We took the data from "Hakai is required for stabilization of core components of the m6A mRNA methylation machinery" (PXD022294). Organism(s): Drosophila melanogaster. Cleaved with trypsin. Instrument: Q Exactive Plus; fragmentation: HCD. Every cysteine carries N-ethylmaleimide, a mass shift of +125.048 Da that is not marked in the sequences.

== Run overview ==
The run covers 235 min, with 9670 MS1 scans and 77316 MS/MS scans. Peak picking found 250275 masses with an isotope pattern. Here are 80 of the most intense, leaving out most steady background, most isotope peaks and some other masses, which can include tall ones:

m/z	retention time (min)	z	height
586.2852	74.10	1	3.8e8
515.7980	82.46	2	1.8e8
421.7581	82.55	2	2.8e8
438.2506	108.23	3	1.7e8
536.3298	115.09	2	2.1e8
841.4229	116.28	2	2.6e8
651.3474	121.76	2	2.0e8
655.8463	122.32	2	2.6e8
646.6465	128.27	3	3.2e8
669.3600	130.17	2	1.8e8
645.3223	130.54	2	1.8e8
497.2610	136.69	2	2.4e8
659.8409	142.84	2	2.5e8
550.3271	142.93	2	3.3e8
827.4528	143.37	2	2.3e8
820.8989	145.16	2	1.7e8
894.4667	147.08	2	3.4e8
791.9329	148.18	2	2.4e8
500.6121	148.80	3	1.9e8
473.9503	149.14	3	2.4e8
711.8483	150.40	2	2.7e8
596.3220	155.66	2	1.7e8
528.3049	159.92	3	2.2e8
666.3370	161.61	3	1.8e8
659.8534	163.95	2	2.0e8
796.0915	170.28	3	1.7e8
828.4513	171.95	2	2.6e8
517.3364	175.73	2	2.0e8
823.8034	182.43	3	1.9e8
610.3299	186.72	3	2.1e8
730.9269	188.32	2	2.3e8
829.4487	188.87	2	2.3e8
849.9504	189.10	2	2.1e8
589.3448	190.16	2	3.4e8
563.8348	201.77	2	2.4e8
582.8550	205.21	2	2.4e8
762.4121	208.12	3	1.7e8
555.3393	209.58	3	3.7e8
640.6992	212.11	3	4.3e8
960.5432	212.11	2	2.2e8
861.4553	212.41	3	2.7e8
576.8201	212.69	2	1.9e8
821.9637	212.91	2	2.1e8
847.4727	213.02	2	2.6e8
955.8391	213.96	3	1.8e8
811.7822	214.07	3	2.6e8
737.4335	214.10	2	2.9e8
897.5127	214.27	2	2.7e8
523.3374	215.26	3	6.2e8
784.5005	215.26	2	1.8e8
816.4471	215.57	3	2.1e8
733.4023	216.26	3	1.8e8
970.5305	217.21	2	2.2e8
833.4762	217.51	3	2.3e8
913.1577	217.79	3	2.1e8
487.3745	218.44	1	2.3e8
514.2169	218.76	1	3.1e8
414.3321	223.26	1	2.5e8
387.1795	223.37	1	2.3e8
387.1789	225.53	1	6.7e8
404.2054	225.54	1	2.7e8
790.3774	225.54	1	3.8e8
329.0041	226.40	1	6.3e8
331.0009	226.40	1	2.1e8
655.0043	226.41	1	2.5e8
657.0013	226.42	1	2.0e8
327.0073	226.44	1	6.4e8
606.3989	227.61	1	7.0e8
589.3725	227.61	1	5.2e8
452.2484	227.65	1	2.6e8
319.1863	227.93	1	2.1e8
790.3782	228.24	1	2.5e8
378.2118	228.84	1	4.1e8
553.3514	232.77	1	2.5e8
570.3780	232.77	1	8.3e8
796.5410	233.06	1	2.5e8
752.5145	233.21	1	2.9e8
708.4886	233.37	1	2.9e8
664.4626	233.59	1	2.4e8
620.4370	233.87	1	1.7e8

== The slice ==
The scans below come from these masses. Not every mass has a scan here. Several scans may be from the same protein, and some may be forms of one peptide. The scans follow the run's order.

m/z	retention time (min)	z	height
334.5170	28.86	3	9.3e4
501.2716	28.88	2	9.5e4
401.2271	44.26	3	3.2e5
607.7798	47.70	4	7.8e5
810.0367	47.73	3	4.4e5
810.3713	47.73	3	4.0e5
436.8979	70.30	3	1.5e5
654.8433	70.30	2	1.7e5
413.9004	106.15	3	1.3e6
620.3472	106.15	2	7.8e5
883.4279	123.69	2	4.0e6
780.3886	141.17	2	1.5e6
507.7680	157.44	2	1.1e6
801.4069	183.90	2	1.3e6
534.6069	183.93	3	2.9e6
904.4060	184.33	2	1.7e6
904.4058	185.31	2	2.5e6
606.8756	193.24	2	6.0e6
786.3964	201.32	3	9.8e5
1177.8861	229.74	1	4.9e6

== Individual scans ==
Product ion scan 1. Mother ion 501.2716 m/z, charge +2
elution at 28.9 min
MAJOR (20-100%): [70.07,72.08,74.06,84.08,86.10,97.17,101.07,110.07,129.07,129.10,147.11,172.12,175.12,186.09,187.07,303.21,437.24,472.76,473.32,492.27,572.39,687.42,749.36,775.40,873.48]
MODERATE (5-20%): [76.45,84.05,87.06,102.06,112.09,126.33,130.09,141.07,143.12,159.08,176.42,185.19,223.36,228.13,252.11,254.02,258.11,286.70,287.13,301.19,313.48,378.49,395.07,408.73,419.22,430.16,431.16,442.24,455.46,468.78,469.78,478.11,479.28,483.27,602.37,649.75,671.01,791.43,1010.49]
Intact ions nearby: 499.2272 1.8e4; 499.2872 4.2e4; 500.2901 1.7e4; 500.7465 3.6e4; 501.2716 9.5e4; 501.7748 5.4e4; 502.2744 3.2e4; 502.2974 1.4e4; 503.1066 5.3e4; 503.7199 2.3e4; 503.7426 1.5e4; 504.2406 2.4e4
Peak annotations: y1 +K (147.11); y2 +R (303.21); y4 +GI (473.32); y5 +V (572.39); y5²⁺ (286.70); y6 +D (687.42); y7²⁺ +E (408.73); y8 +G (873.48); y8²⁺ (437.24); y9²⁺ +A (472.76); b2 +GA (129.07); b3 +G (186.09); b5 +ED (430.16); y1-H2O (129.10); y1-NH3 (130.09); b9-H2O²⁺ (419.22); a2 (101.07); precursor-H2O²⁺ (492.27); int(GE-CO) (159.08); int(GE) (187.07); int(AGE) (258.11); V immonium (72.08); E-H2O immonium (84.05); K-NH3 immonium (84.08); L/I immonium (86.10); E immonium (102.06); R-NH3 immonium (112.09)
Candidate: GAGEDVGIRK (near certain)
Source protein: Protein MMS22-like (CG14803, O46089)

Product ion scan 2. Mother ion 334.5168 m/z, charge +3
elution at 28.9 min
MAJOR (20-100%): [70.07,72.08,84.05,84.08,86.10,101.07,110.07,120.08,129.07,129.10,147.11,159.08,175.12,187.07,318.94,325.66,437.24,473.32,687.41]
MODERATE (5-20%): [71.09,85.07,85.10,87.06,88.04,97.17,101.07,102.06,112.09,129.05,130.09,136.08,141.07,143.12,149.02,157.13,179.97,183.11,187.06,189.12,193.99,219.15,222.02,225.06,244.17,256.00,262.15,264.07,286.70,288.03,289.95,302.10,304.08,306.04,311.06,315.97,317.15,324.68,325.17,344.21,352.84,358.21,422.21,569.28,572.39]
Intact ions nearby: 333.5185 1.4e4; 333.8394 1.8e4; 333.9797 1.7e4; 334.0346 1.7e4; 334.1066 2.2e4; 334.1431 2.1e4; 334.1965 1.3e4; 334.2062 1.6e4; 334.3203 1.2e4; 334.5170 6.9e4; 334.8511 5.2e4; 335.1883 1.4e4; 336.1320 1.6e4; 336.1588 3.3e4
Same neutral mass as scan 1, at another charge and at about the same time. Recurring here: that scan's b2, y1, y4, y5, y5²⁺, y6 and y8²⁺.
Peak annotations: y1 +K (147.11); y4 +GIR (473.32); y5 +V (572.39); y5²⁺ (286.70); y6 +D (687.41); y6²⁺ (344.21); y8²⁺ +GE (437.24); b2 +GA (129.07); y1-H2O (129.10); y1-NH3 (130.09); a2 (101.07); int(GE-CO) (159.08); int(GE) (187.07); int(GED) (302.10); V immonium (72.08); E-H2O immonium (84.05); K-NH3 immonium (84.08); L/I immonium (86.10); D immonium (88.04); E immonium (102.06); R-NH3 immonium (112.09)
Candidate: GAGEDVGIRK (near certain)
Source protein: Protein MMS22-like (CG14803, O46089)

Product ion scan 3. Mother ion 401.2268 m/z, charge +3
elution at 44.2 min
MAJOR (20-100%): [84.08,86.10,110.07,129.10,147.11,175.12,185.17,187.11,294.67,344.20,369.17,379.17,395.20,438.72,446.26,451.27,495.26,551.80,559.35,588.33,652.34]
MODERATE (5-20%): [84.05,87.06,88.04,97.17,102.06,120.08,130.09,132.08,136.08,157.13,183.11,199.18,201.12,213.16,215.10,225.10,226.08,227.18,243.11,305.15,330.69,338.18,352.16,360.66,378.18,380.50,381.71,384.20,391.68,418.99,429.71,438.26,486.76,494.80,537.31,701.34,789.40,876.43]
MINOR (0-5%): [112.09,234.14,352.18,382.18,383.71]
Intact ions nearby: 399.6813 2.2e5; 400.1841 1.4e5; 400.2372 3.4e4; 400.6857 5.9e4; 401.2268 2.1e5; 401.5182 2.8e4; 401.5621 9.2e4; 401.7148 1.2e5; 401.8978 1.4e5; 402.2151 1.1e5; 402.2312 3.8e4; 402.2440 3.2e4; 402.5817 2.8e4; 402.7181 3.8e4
Peak annotations: y1 +R (175.12); y4 +AYK (537.31); y5 +D (652.34); y6 +H (789.40); y6²⁺ (395.20); y7 +S (876.43); y7²⁺ (438.72); y8²⁺ +I (495.26); y9²⁺ +L (551.80); b2 +VL (213.16); y7-H2O²⁺ (429.71); a2 (185.17); int(IS-H2O) (183.11); int(LI-CO) (199.18); int(IS) (201.12); int(SH) (225.10); int(LI) (227.18); int(ISH) (338.18); int(LISH) (451.27); K-NH3 immonium (84.08); L/I immonium (86.10); D immonium (88.04); H immonium (110.07); R-NH3 immonium (112.09); Y immonium (136.08)
Candidate: VLISHDAYKR (near certain)
Source protein: Protein MMS22-like (CG14803, O46089)

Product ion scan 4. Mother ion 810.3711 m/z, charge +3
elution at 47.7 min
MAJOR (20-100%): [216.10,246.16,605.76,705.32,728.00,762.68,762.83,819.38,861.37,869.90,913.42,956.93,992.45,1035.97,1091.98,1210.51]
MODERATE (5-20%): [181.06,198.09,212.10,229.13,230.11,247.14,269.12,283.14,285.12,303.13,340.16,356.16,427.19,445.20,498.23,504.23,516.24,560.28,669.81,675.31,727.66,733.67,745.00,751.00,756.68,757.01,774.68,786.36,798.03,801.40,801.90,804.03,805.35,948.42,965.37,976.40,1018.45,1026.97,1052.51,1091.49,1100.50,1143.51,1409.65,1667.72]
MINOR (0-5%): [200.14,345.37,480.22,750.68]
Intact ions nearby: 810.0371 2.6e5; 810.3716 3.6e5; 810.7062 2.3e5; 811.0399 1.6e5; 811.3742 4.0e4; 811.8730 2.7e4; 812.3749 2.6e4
Peak annotations: y2 +AR (246.16); y6 (560.28); y7 +D (675.31); y9 +GE (861.37); y10 +D (976.40); y12 +PH (1210.51); y12²⁺ (605.76); y13²⁺ +K (669.81); y14 +A (1409.65); y14²⁺ (705.32); y15²⁺ +D (762.83); y16²⁺ +I (819.38); y17²⁺ +T (869.90); y18²⁺ +S (913.42); y19²⁺ +S (956.93); y20²⁺ +A (992.45); y21²⁺ +S (1035.97); y22³⁺ +Q (733.67); y23²⁺ +S (1143.51); y23³⁺ (762.68); y24³⁺ +A (786.36); b3 +AAS (230.11); b5 +QS (445.20); b6 +A (516.24); b23²⁺ (1091.98); y2-NH3 (229.13); y19-NH3²⁺ (948.42); y21-H2O²⁺ (1026.97); y22-NH3²⁺ (1091.49); b3-H2O (212.10); b4-H2O (340.16); b5-H2O (427.19); b6-H2O (498.23); precursor-H2O³⁺ (804.03); int(SQ-H2O) (198.09); int(AK) (200.14); int(SQ) (216.10); int(SQS-H2O) (285.12); int(SQS) (303.13)
Candidate: AASQSASSTIDAKPHDGEDAAGDAR at M+1 (near certain)
Source protein: Chromodomain-helicase-DNA-binding protein 1 (Chd1, Q7KU24)

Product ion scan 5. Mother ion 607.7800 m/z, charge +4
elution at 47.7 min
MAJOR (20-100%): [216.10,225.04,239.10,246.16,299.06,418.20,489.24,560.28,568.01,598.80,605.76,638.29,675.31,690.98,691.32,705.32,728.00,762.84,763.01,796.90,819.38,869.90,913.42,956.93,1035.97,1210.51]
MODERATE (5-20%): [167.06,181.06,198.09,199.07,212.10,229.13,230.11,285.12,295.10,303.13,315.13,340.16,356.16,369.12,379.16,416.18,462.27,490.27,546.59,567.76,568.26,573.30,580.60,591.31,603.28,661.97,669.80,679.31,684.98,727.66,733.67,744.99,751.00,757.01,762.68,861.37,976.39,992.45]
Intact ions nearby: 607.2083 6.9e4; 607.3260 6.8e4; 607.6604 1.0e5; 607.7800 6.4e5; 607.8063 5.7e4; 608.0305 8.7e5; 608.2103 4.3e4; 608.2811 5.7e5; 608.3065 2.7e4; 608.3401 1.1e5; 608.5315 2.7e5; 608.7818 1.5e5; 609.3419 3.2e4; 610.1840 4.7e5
Peak annotations: y2 +AR (246.16); y4 +GD (418.20); y5 +A (489.24); y6 +A (560.28); y7 +D (675.31); y9 +GE (861.37); y10 +D (976.39); y12 +PH (1210.51); y12²⁺ (605.76); y13²⁺ +K (669.80); y14²⁺ +A (705.32); y15²⁺ +D (762.84); y16²⁺ +I (819.38); y16³⁺ (546.59); y17²⁺ +T (869.90); y18²⁺ +S (913.42); y19²⁺ +S (956.93); y19³⁺ (638.29); y20²⁺ +A (992.45); y20³⁺ (661.97); y21²⁺ +S (1035.97); y21³⁺ (690.98); y22³⁺ +Q (733.67); y23³⁺ +S (762.68); b3 +AAS (230.11); b7 (603.28); y2-NH3 (229.13); b3-H2O (212.10); b4-H2O (340.16); int(SQ-H2O) (198.09); int(SQ) (216.10); int(SQS-H2O) (285.12); int(SQS) (303.13); int(DAAG) (315.13); y21³⁺ iso1 (691.32); y23³⁺ iso1 (763.01)
Candidate: AASQSASSTIDAKPHDGEDAAGDAR (near certain)
Source protein: Chromodomain-helicase-DNA-binding protein 1 (Chd1, Q7KU24)

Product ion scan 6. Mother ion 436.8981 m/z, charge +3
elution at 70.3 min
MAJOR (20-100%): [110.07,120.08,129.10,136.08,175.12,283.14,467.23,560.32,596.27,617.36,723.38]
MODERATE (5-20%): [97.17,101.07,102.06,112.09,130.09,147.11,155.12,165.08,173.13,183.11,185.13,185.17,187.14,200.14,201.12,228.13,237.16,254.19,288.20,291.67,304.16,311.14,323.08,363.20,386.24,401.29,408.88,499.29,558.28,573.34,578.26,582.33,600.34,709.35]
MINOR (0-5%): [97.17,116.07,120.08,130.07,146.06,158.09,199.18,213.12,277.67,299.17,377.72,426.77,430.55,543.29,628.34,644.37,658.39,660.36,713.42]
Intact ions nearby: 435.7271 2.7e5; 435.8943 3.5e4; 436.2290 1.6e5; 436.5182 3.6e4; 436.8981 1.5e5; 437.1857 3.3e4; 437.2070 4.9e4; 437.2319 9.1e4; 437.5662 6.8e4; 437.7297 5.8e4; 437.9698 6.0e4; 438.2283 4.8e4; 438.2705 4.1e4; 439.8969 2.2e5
Peak annotations: y1 +R (175.12); y2 +E (304.16); y3 +Y (467.23); y4 +E (596.27); y5 +L (709.35); b4 (499.29); b5 +T (600.34); b6 +L (713.42); y1-NH3 (158.09); y4-H2O (578.26); b5-H2O (582.33); b5-H2O²⁺ (291.67); Q immonium (101.07); E immonium (102.06); R-NH3 immonium (112.09); Y immonium (136.08)
Candidate: KLQETLEYER (near certain)
Source protein: CTTNBP2 N-terminal-like protein (Naus, Q8SX68)

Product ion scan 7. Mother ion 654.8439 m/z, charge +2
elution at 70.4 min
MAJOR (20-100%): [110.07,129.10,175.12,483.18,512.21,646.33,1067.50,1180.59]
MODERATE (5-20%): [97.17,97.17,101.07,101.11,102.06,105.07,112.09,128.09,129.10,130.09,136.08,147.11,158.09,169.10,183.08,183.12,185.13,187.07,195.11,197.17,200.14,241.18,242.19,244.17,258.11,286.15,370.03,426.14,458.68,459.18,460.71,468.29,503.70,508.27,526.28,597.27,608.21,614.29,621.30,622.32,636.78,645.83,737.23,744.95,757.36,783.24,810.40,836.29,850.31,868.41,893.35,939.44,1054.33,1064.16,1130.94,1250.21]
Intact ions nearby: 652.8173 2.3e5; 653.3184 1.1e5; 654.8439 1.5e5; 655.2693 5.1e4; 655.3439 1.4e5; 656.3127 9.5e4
Peak annotations: y1 +R (175.12); y6 (810.40); y7 +E (939.44); y8 +Q (1067.50); y9 +L (1180.59); b2 +KL (242.19); y1-NH3 (158.09); y2-H2O (286.15); a1 (101.11); precursor-H2O²⁺ (645.83); precursor-NH3²⁺ (646.33); Q immonium (101.07); E immonium (102.06); R-NH3 immonium (112.09); Y immonium (136.08)
Candidate: KLQETLEYER (near certain)
Source protein: CTTNBP2 N-terminal-like protein (Naus, Q8SX68)

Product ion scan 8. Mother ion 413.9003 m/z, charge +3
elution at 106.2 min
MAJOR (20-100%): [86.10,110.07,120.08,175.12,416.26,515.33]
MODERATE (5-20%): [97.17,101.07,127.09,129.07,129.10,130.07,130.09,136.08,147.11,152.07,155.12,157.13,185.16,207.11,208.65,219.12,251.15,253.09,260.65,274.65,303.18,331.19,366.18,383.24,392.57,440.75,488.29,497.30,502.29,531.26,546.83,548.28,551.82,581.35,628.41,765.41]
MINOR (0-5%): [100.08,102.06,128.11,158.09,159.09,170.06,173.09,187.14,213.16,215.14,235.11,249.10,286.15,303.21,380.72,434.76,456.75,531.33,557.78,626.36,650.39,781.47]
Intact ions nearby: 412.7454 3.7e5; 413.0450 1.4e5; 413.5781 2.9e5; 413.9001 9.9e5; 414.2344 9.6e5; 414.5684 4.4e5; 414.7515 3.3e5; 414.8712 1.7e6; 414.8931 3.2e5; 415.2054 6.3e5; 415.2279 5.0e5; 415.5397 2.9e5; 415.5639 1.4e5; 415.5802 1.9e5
Peak annotations: y1 +R (175.12); y2 +Q (303.18); y3 +I (416.26); y4 +V (515.33); y5 +L (628.41); y6²⁺ +H (383.24); y7²⁺ +D (440.75); y8²⁺ +L (497.30); y9²⁺ +V (546.83); y1-NH3 (158.09); y2-NH3 (286.15); y8-H2O²⁺ (488.29); b5-CH4SO (548.28); a2 (219.12); precursor-CH4SO³⁺ (392.57); int(VL-CO) (185.16); int(VL) (213.16); int(HL) (251.15); int(DH) (253.09); int(LDH) (366.18); L/I immonium (86.10); Q immonium (101.07); H immonium (110.07)
Candidate: M(ox)VLDHLVIQR (near certain)
Source protein: Chromodomain-helicase-DNA-binding protein 1 (Chd1, Q7KU24)

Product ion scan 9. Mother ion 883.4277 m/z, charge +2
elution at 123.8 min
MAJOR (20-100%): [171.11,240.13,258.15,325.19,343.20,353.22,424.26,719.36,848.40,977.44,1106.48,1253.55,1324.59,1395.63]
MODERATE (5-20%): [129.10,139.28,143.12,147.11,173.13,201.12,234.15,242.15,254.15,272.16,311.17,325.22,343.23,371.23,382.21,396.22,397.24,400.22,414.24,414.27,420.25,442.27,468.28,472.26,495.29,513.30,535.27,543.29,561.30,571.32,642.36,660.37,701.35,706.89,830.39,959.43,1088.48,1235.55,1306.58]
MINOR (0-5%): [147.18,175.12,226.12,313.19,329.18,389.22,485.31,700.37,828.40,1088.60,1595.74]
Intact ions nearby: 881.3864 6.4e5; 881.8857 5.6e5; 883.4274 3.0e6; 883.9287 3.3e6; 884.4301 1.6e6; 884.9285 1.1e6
Peak annotations: y1 +K (147.11); y2 +S (234.15); y4 +SV (420.25); y5 +D (535.27); y7 +PS (719.36); y8 +E (848.40); y9 +E (977.44); y10 +E (1106.48); y11 +F (1253.55); y12 +A (1324.59); y13 +A (1395.63); y15 +SI (1595.74); b2 +VA (171.11); b3 +S (258.15); b4 +I (371.23); b5 +A (442.27); b6 +A (513.30); b7 +F (660.37); y1-H2O (129.10); y7-H2O (701.35); y8-H2O (830.39); y9-H2O (959.43); y10-H2O (1088.48); y11-H2O (1235.55); y12-H2O (1306.58); b3-H2O (240.13); b4-H2O (353.22); b5-H2O (424.26); b6-H2O (495.29); b7-H2O (642.36); a2 (143.12); a4 (343.23); a5 (414.27); a6 (485.31); int(SI-CO) (173.13); int(SI) (201.12); int(ASI-H2O) (254.15); int(ASI) (272.16); int(ASIA) (343.20)
Candidate: VASIAAFEEEPSDSVSK (near certain)
Source protein: Chromodomain-helicase-DNA-binding protein 1 (Chd1, Q7KU24)

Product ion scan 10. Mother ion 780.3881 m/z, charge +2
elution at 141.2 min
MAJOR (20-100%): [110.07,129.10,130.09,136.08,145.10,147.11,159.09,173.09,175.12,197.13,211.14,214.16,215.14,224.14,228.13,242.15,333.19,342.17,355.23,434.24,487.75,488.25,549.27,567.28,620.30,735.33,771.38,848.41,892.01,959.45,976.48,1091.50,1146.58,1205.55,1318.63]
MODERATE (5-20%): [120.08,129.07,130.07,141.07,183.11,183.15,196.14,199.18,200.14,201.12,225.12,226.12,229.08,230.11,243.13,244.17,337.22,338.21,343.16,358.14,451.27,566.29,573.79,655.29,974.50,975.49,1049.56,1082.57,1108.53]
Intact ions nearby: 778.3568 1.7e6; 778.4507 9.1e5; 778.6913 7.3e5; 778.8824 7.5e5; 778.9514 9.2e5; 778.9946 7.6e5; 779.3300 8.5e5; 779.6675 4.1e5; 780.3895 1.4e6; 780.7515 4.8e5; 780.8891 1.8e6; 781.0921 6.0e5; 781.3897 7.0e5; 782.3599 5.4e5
Peak annotations: y1 +K (147.11); y2 +W (333.19); y3 +T (434.24); y4 +D (549.27); y5 +A (620.30); y6 +D (735.33); y7 +L (848.41); y8 +Q (976.48); y9 +D (1091.50); y10 +N (1205.55); y11 +L (1318.63); b2 +QL (242.15); b3 +L (355.23); y1-H2O (129.10); y1-NH3 (130.09); y8-NH3 (959.45); b2-H2O (224.14); b2-NH3 (225.12); b3-H2O (337.22); b3-NH3 (338.21); b4-H2O (451.27); b5-H2O (566.29); b5-NH3 (567.28); b10-H2O (1108.53); a2 (214.16); precursor-H2O²⁺ (771.38); int(LN-CO) (200.14); int(LN) (228.13); int(LND) (343.16); int(NDQ) (358.14); W immonium (159.09)
Candidate: QLLNDQLDADTWK (near certain)
Source protein: Protein MMS22-like (CG14803, O46089)

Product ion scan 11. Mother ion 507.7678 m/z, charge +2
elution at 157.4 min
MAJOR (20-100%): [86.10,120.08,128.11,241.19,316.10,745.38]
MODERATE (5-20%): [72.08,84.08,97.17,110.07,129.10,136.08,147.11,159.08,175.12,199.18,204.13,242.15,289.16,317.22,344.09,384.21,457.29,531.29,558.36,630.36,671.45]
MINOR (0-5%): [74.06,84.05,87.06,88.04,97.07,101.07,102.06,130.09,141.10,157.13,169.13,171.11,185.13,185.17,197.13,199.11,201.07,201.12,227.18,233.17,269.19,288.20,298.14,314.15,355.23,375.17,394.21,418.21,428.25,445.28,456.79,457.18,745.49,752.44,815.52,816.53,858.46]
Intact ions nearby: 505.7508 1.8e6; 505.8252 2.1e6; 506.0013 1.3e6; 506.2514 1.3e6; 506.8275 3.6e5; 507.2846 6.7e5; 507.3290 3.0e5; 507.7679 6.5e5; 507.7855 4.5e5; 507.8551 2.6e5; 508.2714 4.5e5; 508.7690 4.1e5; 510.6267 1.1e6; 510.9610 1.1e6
Peak annotations: y1 +K (147.11); y2 +G (204.13); y3 +I (317.22); y4 +Q (445.28); y5 +L (558.36); y6 +L (671.45); b2 +DC (344.09); b3 +L (457.18); y1-H2O (129.10); y1-NH3 (130.09); y4-NH3 (428.25); a1 (88.04); a2 (316.10); int(LLQ) (355.23); Q-NH3 immonium (84.05); K-NH3 immonium (84.08); L/I immonium (86.10); Q immonium (101.07)
Candidate: DCLLQIGK (near certain)
Source protein: Chromodomain-helicase-DNA-binding protein 1 (Chd1, Q7KU24)

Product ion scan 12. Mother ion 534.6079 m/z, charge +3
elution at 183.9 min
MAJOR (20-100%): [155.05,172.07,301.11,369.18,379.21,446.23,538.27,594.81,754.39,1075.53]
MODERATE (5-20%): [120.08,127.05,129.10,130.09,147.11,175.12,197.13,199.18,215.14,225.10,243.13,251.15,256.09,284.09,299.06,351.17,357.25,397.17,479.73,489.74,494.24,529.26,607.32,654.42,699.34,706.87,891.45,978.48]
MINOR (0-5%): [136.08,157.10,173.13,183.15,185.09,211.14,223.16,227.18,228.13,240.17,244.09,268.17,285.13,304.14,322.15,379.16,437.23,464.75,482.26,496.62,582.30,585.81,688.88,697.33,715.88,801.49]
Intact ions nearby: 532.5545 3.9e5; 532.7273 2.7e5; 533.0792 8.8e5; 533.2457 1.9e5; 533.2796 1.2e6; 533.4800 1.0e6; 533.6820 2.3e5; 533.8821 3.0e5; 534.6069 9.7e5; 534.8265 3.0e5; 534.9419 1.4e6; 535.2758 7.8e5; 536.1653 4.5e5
Peak annotations: y1 +R (175.12); y3 +GF (379.21); y4 +D (494.24); y5 +L (607.32); y6 +F (754.39); y7 +H (891.45); y7²⁺ (446.23); y8 +S (978.48); y8²⁺ (489.74); y9 +P (1075.53); y9²⁺ (538.27); y10²⁺ +L (594.81); y12²⁺ +EL (715.88); b2 +GN (172.07); b3 +E (301.11); y9-H2O²⁺ (529.26); y10-H2O²⁺ (585.81); y12-H2O²⁺ (706.87); b2-NH3 (155.05); b3-NH3 (284.09); b4-NH3 (397.17); int(PS-CO) (157.10); int(LP-CO) (183.15); int(PS) (185.09); int(LL-CO) (199.18); int(LP) (211.14); int(EL-CO) (215.14); int(SH) (225.10); int(LL) (227.18); int(EL) (243.13); int(NE) (244.09); int(HF) (285.13); int(PSH-H2O) (304.14); int(PSH) (322.15); int(PSHFL) (582.30); int(PSHFLD) (697.33); F immonium (120.08)
Candidate: GNELLPSHFLDGFR (near certain)
Source protein: Protein MMS22-like (CG14803, O46089)

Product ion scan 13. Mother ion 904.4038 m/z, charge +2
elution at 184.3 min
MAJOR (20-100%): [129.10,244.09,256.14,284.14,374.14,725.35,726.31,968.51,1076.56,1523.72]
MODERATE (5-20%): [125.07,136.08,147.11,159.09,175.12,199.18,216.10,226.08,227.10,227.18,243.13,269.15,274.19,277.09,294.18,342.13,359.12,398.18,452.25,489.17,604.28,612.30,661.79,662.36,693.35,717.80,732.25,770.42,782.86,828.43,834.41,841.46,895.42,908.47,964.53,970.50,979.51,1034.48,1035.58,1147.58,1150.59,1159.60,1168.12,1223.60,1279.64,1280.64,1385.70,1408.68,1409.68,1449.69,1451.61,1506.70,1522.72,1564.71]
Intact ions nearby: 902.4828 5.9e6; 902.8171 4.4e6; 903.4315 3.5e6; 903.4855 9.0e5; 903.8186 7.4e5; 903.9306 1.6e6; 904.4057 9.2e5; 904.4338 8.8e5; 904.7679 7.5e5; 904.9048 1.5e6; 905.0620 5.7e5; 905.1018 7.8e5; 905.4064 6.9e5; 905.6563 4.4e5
Peak annotations: y1 +K (147.11); y2 +F (294.18); y4 +SA (452.25); y8 (908.47); y9 +A (979.51); y10 +P (1076.56); y11 +M(ox) (1223.60); y11²⁺ (612.30); y13 +PE (1449.69); y13²⁺ (725.35); y14 +D (1564.71); y14²⁺ (782.86); b2 +NE (244.09); b3 +D (359.12); b6 +PEM(ox) (732.25); y1-H2O (129.10); y11-CH4SO (1159.60); y13-CH4SO (1385.70); y13-CH4SO²⁺ (693.35); b2-H2O (226.08); a2 (216.10); int(EDP) (342.13); int(PEM(ox)) (374.14); int(DPEM(ox)) (489.17)
Candidate: NEDPEM(ox)PADDLLSAFK (near certain)
Source protein: Chromodomain-helicase-DNA-binding protein 1 (Chd1, Q7KU24)

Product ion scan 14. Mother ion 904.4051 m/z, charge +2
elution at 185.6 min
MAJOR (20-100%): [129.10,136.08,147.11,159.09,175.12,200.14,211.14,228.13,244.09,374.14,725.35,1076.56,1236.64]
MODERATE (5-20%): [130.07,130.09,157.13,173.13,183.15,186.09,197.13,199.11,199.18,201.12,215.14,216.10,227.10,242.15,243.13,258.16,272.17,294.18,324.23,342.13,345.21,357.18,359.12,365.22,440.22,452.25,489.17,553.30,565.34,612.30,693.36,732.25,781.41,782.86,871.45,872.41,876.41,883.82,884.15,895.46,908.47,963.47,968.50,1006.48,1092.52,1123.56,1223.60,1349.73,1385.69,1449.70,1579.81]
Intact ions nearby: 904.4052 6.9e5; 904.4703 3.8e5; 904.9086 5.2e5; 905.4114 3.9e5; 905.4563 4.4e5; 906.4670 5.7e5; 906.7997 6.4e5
Same precursor as scan 13. Recurring here: scan 13's y4, y8, y10, y11, y11²⁺, y13, y13²⁺ and y14²⁺.
Peak annotations: y1 +K (147.11); y2 +F (294.18); y3 +A (365.22); y4 +S (452.25); y5 +L (565.34); y8 +DDL (908.47); y10 +PA (1076.56); y11 +M(ox) (1223.60); y11²⁺ (612.30); y13 +PE (1449.70); y13²⁺ (725.35); y14²⁺ +D (782.86); b2 +NE (244.09); b3 +D (359.12); b6 +PEM(ox) (732.25); y1-H2O (129.10); y1-NH3 (130.09); y13-CH4SO²⁺ (693.36); a2 (216.10); precursor-CH4SO²⁺ (872.41); int(EDP) (342.13); int(PEM(ox)) (374.14); int(DPEM(ox)) (489.17)
Candidate: NEDPEM(ox)PADDLLSAFK (near certain)
Source protein: Chromodomain-helicase-DNA-binding protein 1 (Chd1, Q7KU24)

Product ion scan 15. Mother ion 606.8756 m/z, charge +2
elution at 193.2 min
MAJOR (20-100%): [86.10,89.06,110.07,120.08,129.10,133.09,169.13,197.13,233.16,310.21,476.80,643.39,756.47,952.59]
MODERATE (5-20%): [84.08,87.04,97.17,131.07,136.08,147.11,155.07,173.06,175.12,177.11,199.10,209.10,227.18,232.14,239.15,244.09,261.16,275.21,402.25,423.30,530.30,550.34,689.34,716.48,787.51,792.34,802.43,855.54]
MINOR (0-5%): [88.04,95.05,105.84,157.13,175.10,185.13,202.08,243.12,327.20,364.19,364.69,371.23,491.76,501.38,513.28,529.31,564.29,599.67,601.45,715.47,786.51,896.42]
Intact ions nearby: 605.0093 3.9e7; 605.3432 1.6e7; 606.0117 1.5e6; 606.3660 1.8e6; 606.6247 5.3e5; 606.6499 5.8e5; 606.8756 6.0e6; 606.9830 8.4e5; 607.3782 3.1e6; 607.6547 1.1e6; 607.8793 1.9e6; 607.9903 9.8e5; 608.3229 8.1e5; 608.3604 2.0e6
Peak annotations: y1 +R (175.12); y2 +G (232.14); y4 +GI (402.25); y5 +Q (530.30); y6 +L (643.39); y7 +L (756.47); y8 +V (855.54); y9 +P (952.59); y9²⁺ (476.80); y10²⁺ +F (550.34); b2 +IF (261.16); y5-NH3 (513.28); a2 (233.16); int(PV-CO) (169.13); int(PV) (197.13); int(LL) (227.18); int(PVL) (310.21); int(PVLL) (423.30); L/I immonium (86.10); F immonium (120.08)
Candidate: IFPVLLQGIGR (near certain)
Source protein: Protein MMS22-like (CG14803, O46089)

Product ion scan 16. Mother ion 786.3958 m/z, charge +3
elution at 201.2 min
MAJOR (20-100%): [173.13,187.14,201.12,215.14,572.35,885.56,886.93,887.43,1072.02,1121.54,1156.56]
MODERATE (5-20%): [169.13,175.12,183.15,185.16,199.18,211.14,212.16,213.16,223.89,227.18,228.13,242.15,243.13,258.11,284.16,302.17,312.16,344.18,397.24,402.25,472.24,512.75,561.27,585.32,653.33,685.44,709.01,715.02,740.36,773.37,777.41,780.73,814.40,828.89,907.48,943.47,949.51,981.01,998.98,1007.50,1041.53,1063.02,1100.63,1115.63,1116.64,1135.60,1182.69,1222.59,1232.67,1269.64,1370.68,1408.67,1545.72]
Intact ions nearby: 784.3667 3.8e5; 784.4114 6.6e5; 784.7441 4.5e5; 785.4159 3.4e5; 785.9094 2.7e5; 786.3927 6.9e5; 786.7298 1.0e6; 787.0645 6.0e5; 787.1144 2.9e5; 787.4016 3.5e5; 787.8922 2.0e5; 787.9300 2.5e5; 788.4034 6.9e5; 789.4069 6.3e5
Peak annotations: y6 (653.33); y7 +S (740.36); y8 +F (887.43); y9²⁺ +H (512.75); y10 +P (1121.54); y10²⁺ (561.27); y11 +T (1222.59); y12 +W (1408.67); y13 +H (1545.72); y13²⁺ (773.37); y15²⁺ +VQ (886.93); y16²⁺ +L (943.47); y17²⁺ +Q (1007.50); y18²⁺ +E (1072.02); y18³⁺ (715.02); b2 +TL (215.14); b3 +E (344.18); b4 +Q (472.24); b5 +L (585.32); b8 +VQH (949.51); b9 +W (1135.60); y2-NH3 (201.12); y14-NH3²⁺ (828.89); y17-NH3²⁺ (998.98); y18-H2O²⁺ (1063.02); a2 (187.14); precursor-NH3³⁺ (780.73); int(LV-CO) (185.16); int(LV) (213.16); int(VQ) (228.13); int(QL) (242.15); int(LE) (243.13); int(EQ) (258.11)
Candidate: TLEQLVQHWTPHFSFSSNAK (near certain)
Source protein: Protein MMS22-like (CG14803, O46089)
Further peaks fit a co-eluting peptide: SLTIDNLDFLYEK, charge 2, m/z 785.90; its peaks: b3 (302.17); y6 (814.40); y8 (1041.53); y9 (1156.56); y10 (1269.64); y11 (1370.68)

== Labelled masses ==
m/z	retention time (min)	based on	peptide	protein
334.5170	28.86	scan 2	GAGEDVGIRK	CG14803
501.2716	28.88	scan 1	GAGEDVGIRK	CG14803
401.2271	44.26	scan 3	VLISHDAYKR	CG14803
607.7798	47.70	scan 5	AASQSASSTIDAKPHDGEDAAGDAR	Chd1
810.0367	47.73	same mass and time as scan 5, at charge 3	AASQSASSTIDAKPHDGEDAAGDAR	Chd1
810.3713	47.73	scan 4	AASQSASSTIDAKPHDGEDAAGDAR at M+1	Chd1
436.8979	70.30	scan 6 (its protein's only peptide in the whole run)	KLQETLEYER	Naus (rests on one peptide)
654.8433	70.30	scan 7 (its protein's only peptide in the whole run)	KLQETLEYER	Naus (rests on one peptide)
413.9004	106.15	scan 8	M(ox)VLDHLVIQR	Chd1
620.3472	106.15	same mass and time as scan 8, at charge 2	M(ox)VLDHLVIQR	Chd1
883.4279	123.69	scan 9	VASIAAFEEEPSDSVSK	Chd1
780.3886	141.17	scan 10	QLLNDQLDADTWK	CG14803
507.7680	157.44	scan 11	DCLLQIGK	Chd1
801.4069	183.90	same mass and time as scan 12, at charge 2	GNELLPSHFLDGFR	CG14803
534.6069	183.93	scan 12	GNELLPSHFLDGFR	CG14803
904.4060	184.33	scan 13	NEDPEM(ox)PADDLLSAFK	Chd1
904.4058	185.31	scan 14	NEDPEM(ox)PADDLLSAFK	Chd1
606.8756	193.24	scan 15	IFPVLLQGIGR	CG14803
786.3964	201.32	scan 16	TLEQLVQHWTPHFSFSSNAK	CG14803
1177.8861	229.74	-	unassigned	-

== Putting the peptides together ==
- Scans 1, 2, 3, 10, 12, 15 and 16: 6 peptides of Protein MMS22-like (CG14803, O46089). These scans cover residues 153-179, 872-882, 894-913, 1011-1020 and 1081-1090 of its 1102 residues.
- Scans 4, 5, 8, 9, 11, 13 and 14: 5 peptides of Chromodomain-helicase-DNA-binding protein 1 (Chd1, Q7KU24). These scans cover residues 978-987, 1052-1084, 1410-1434 and 1545-1552 of its 1883 residues.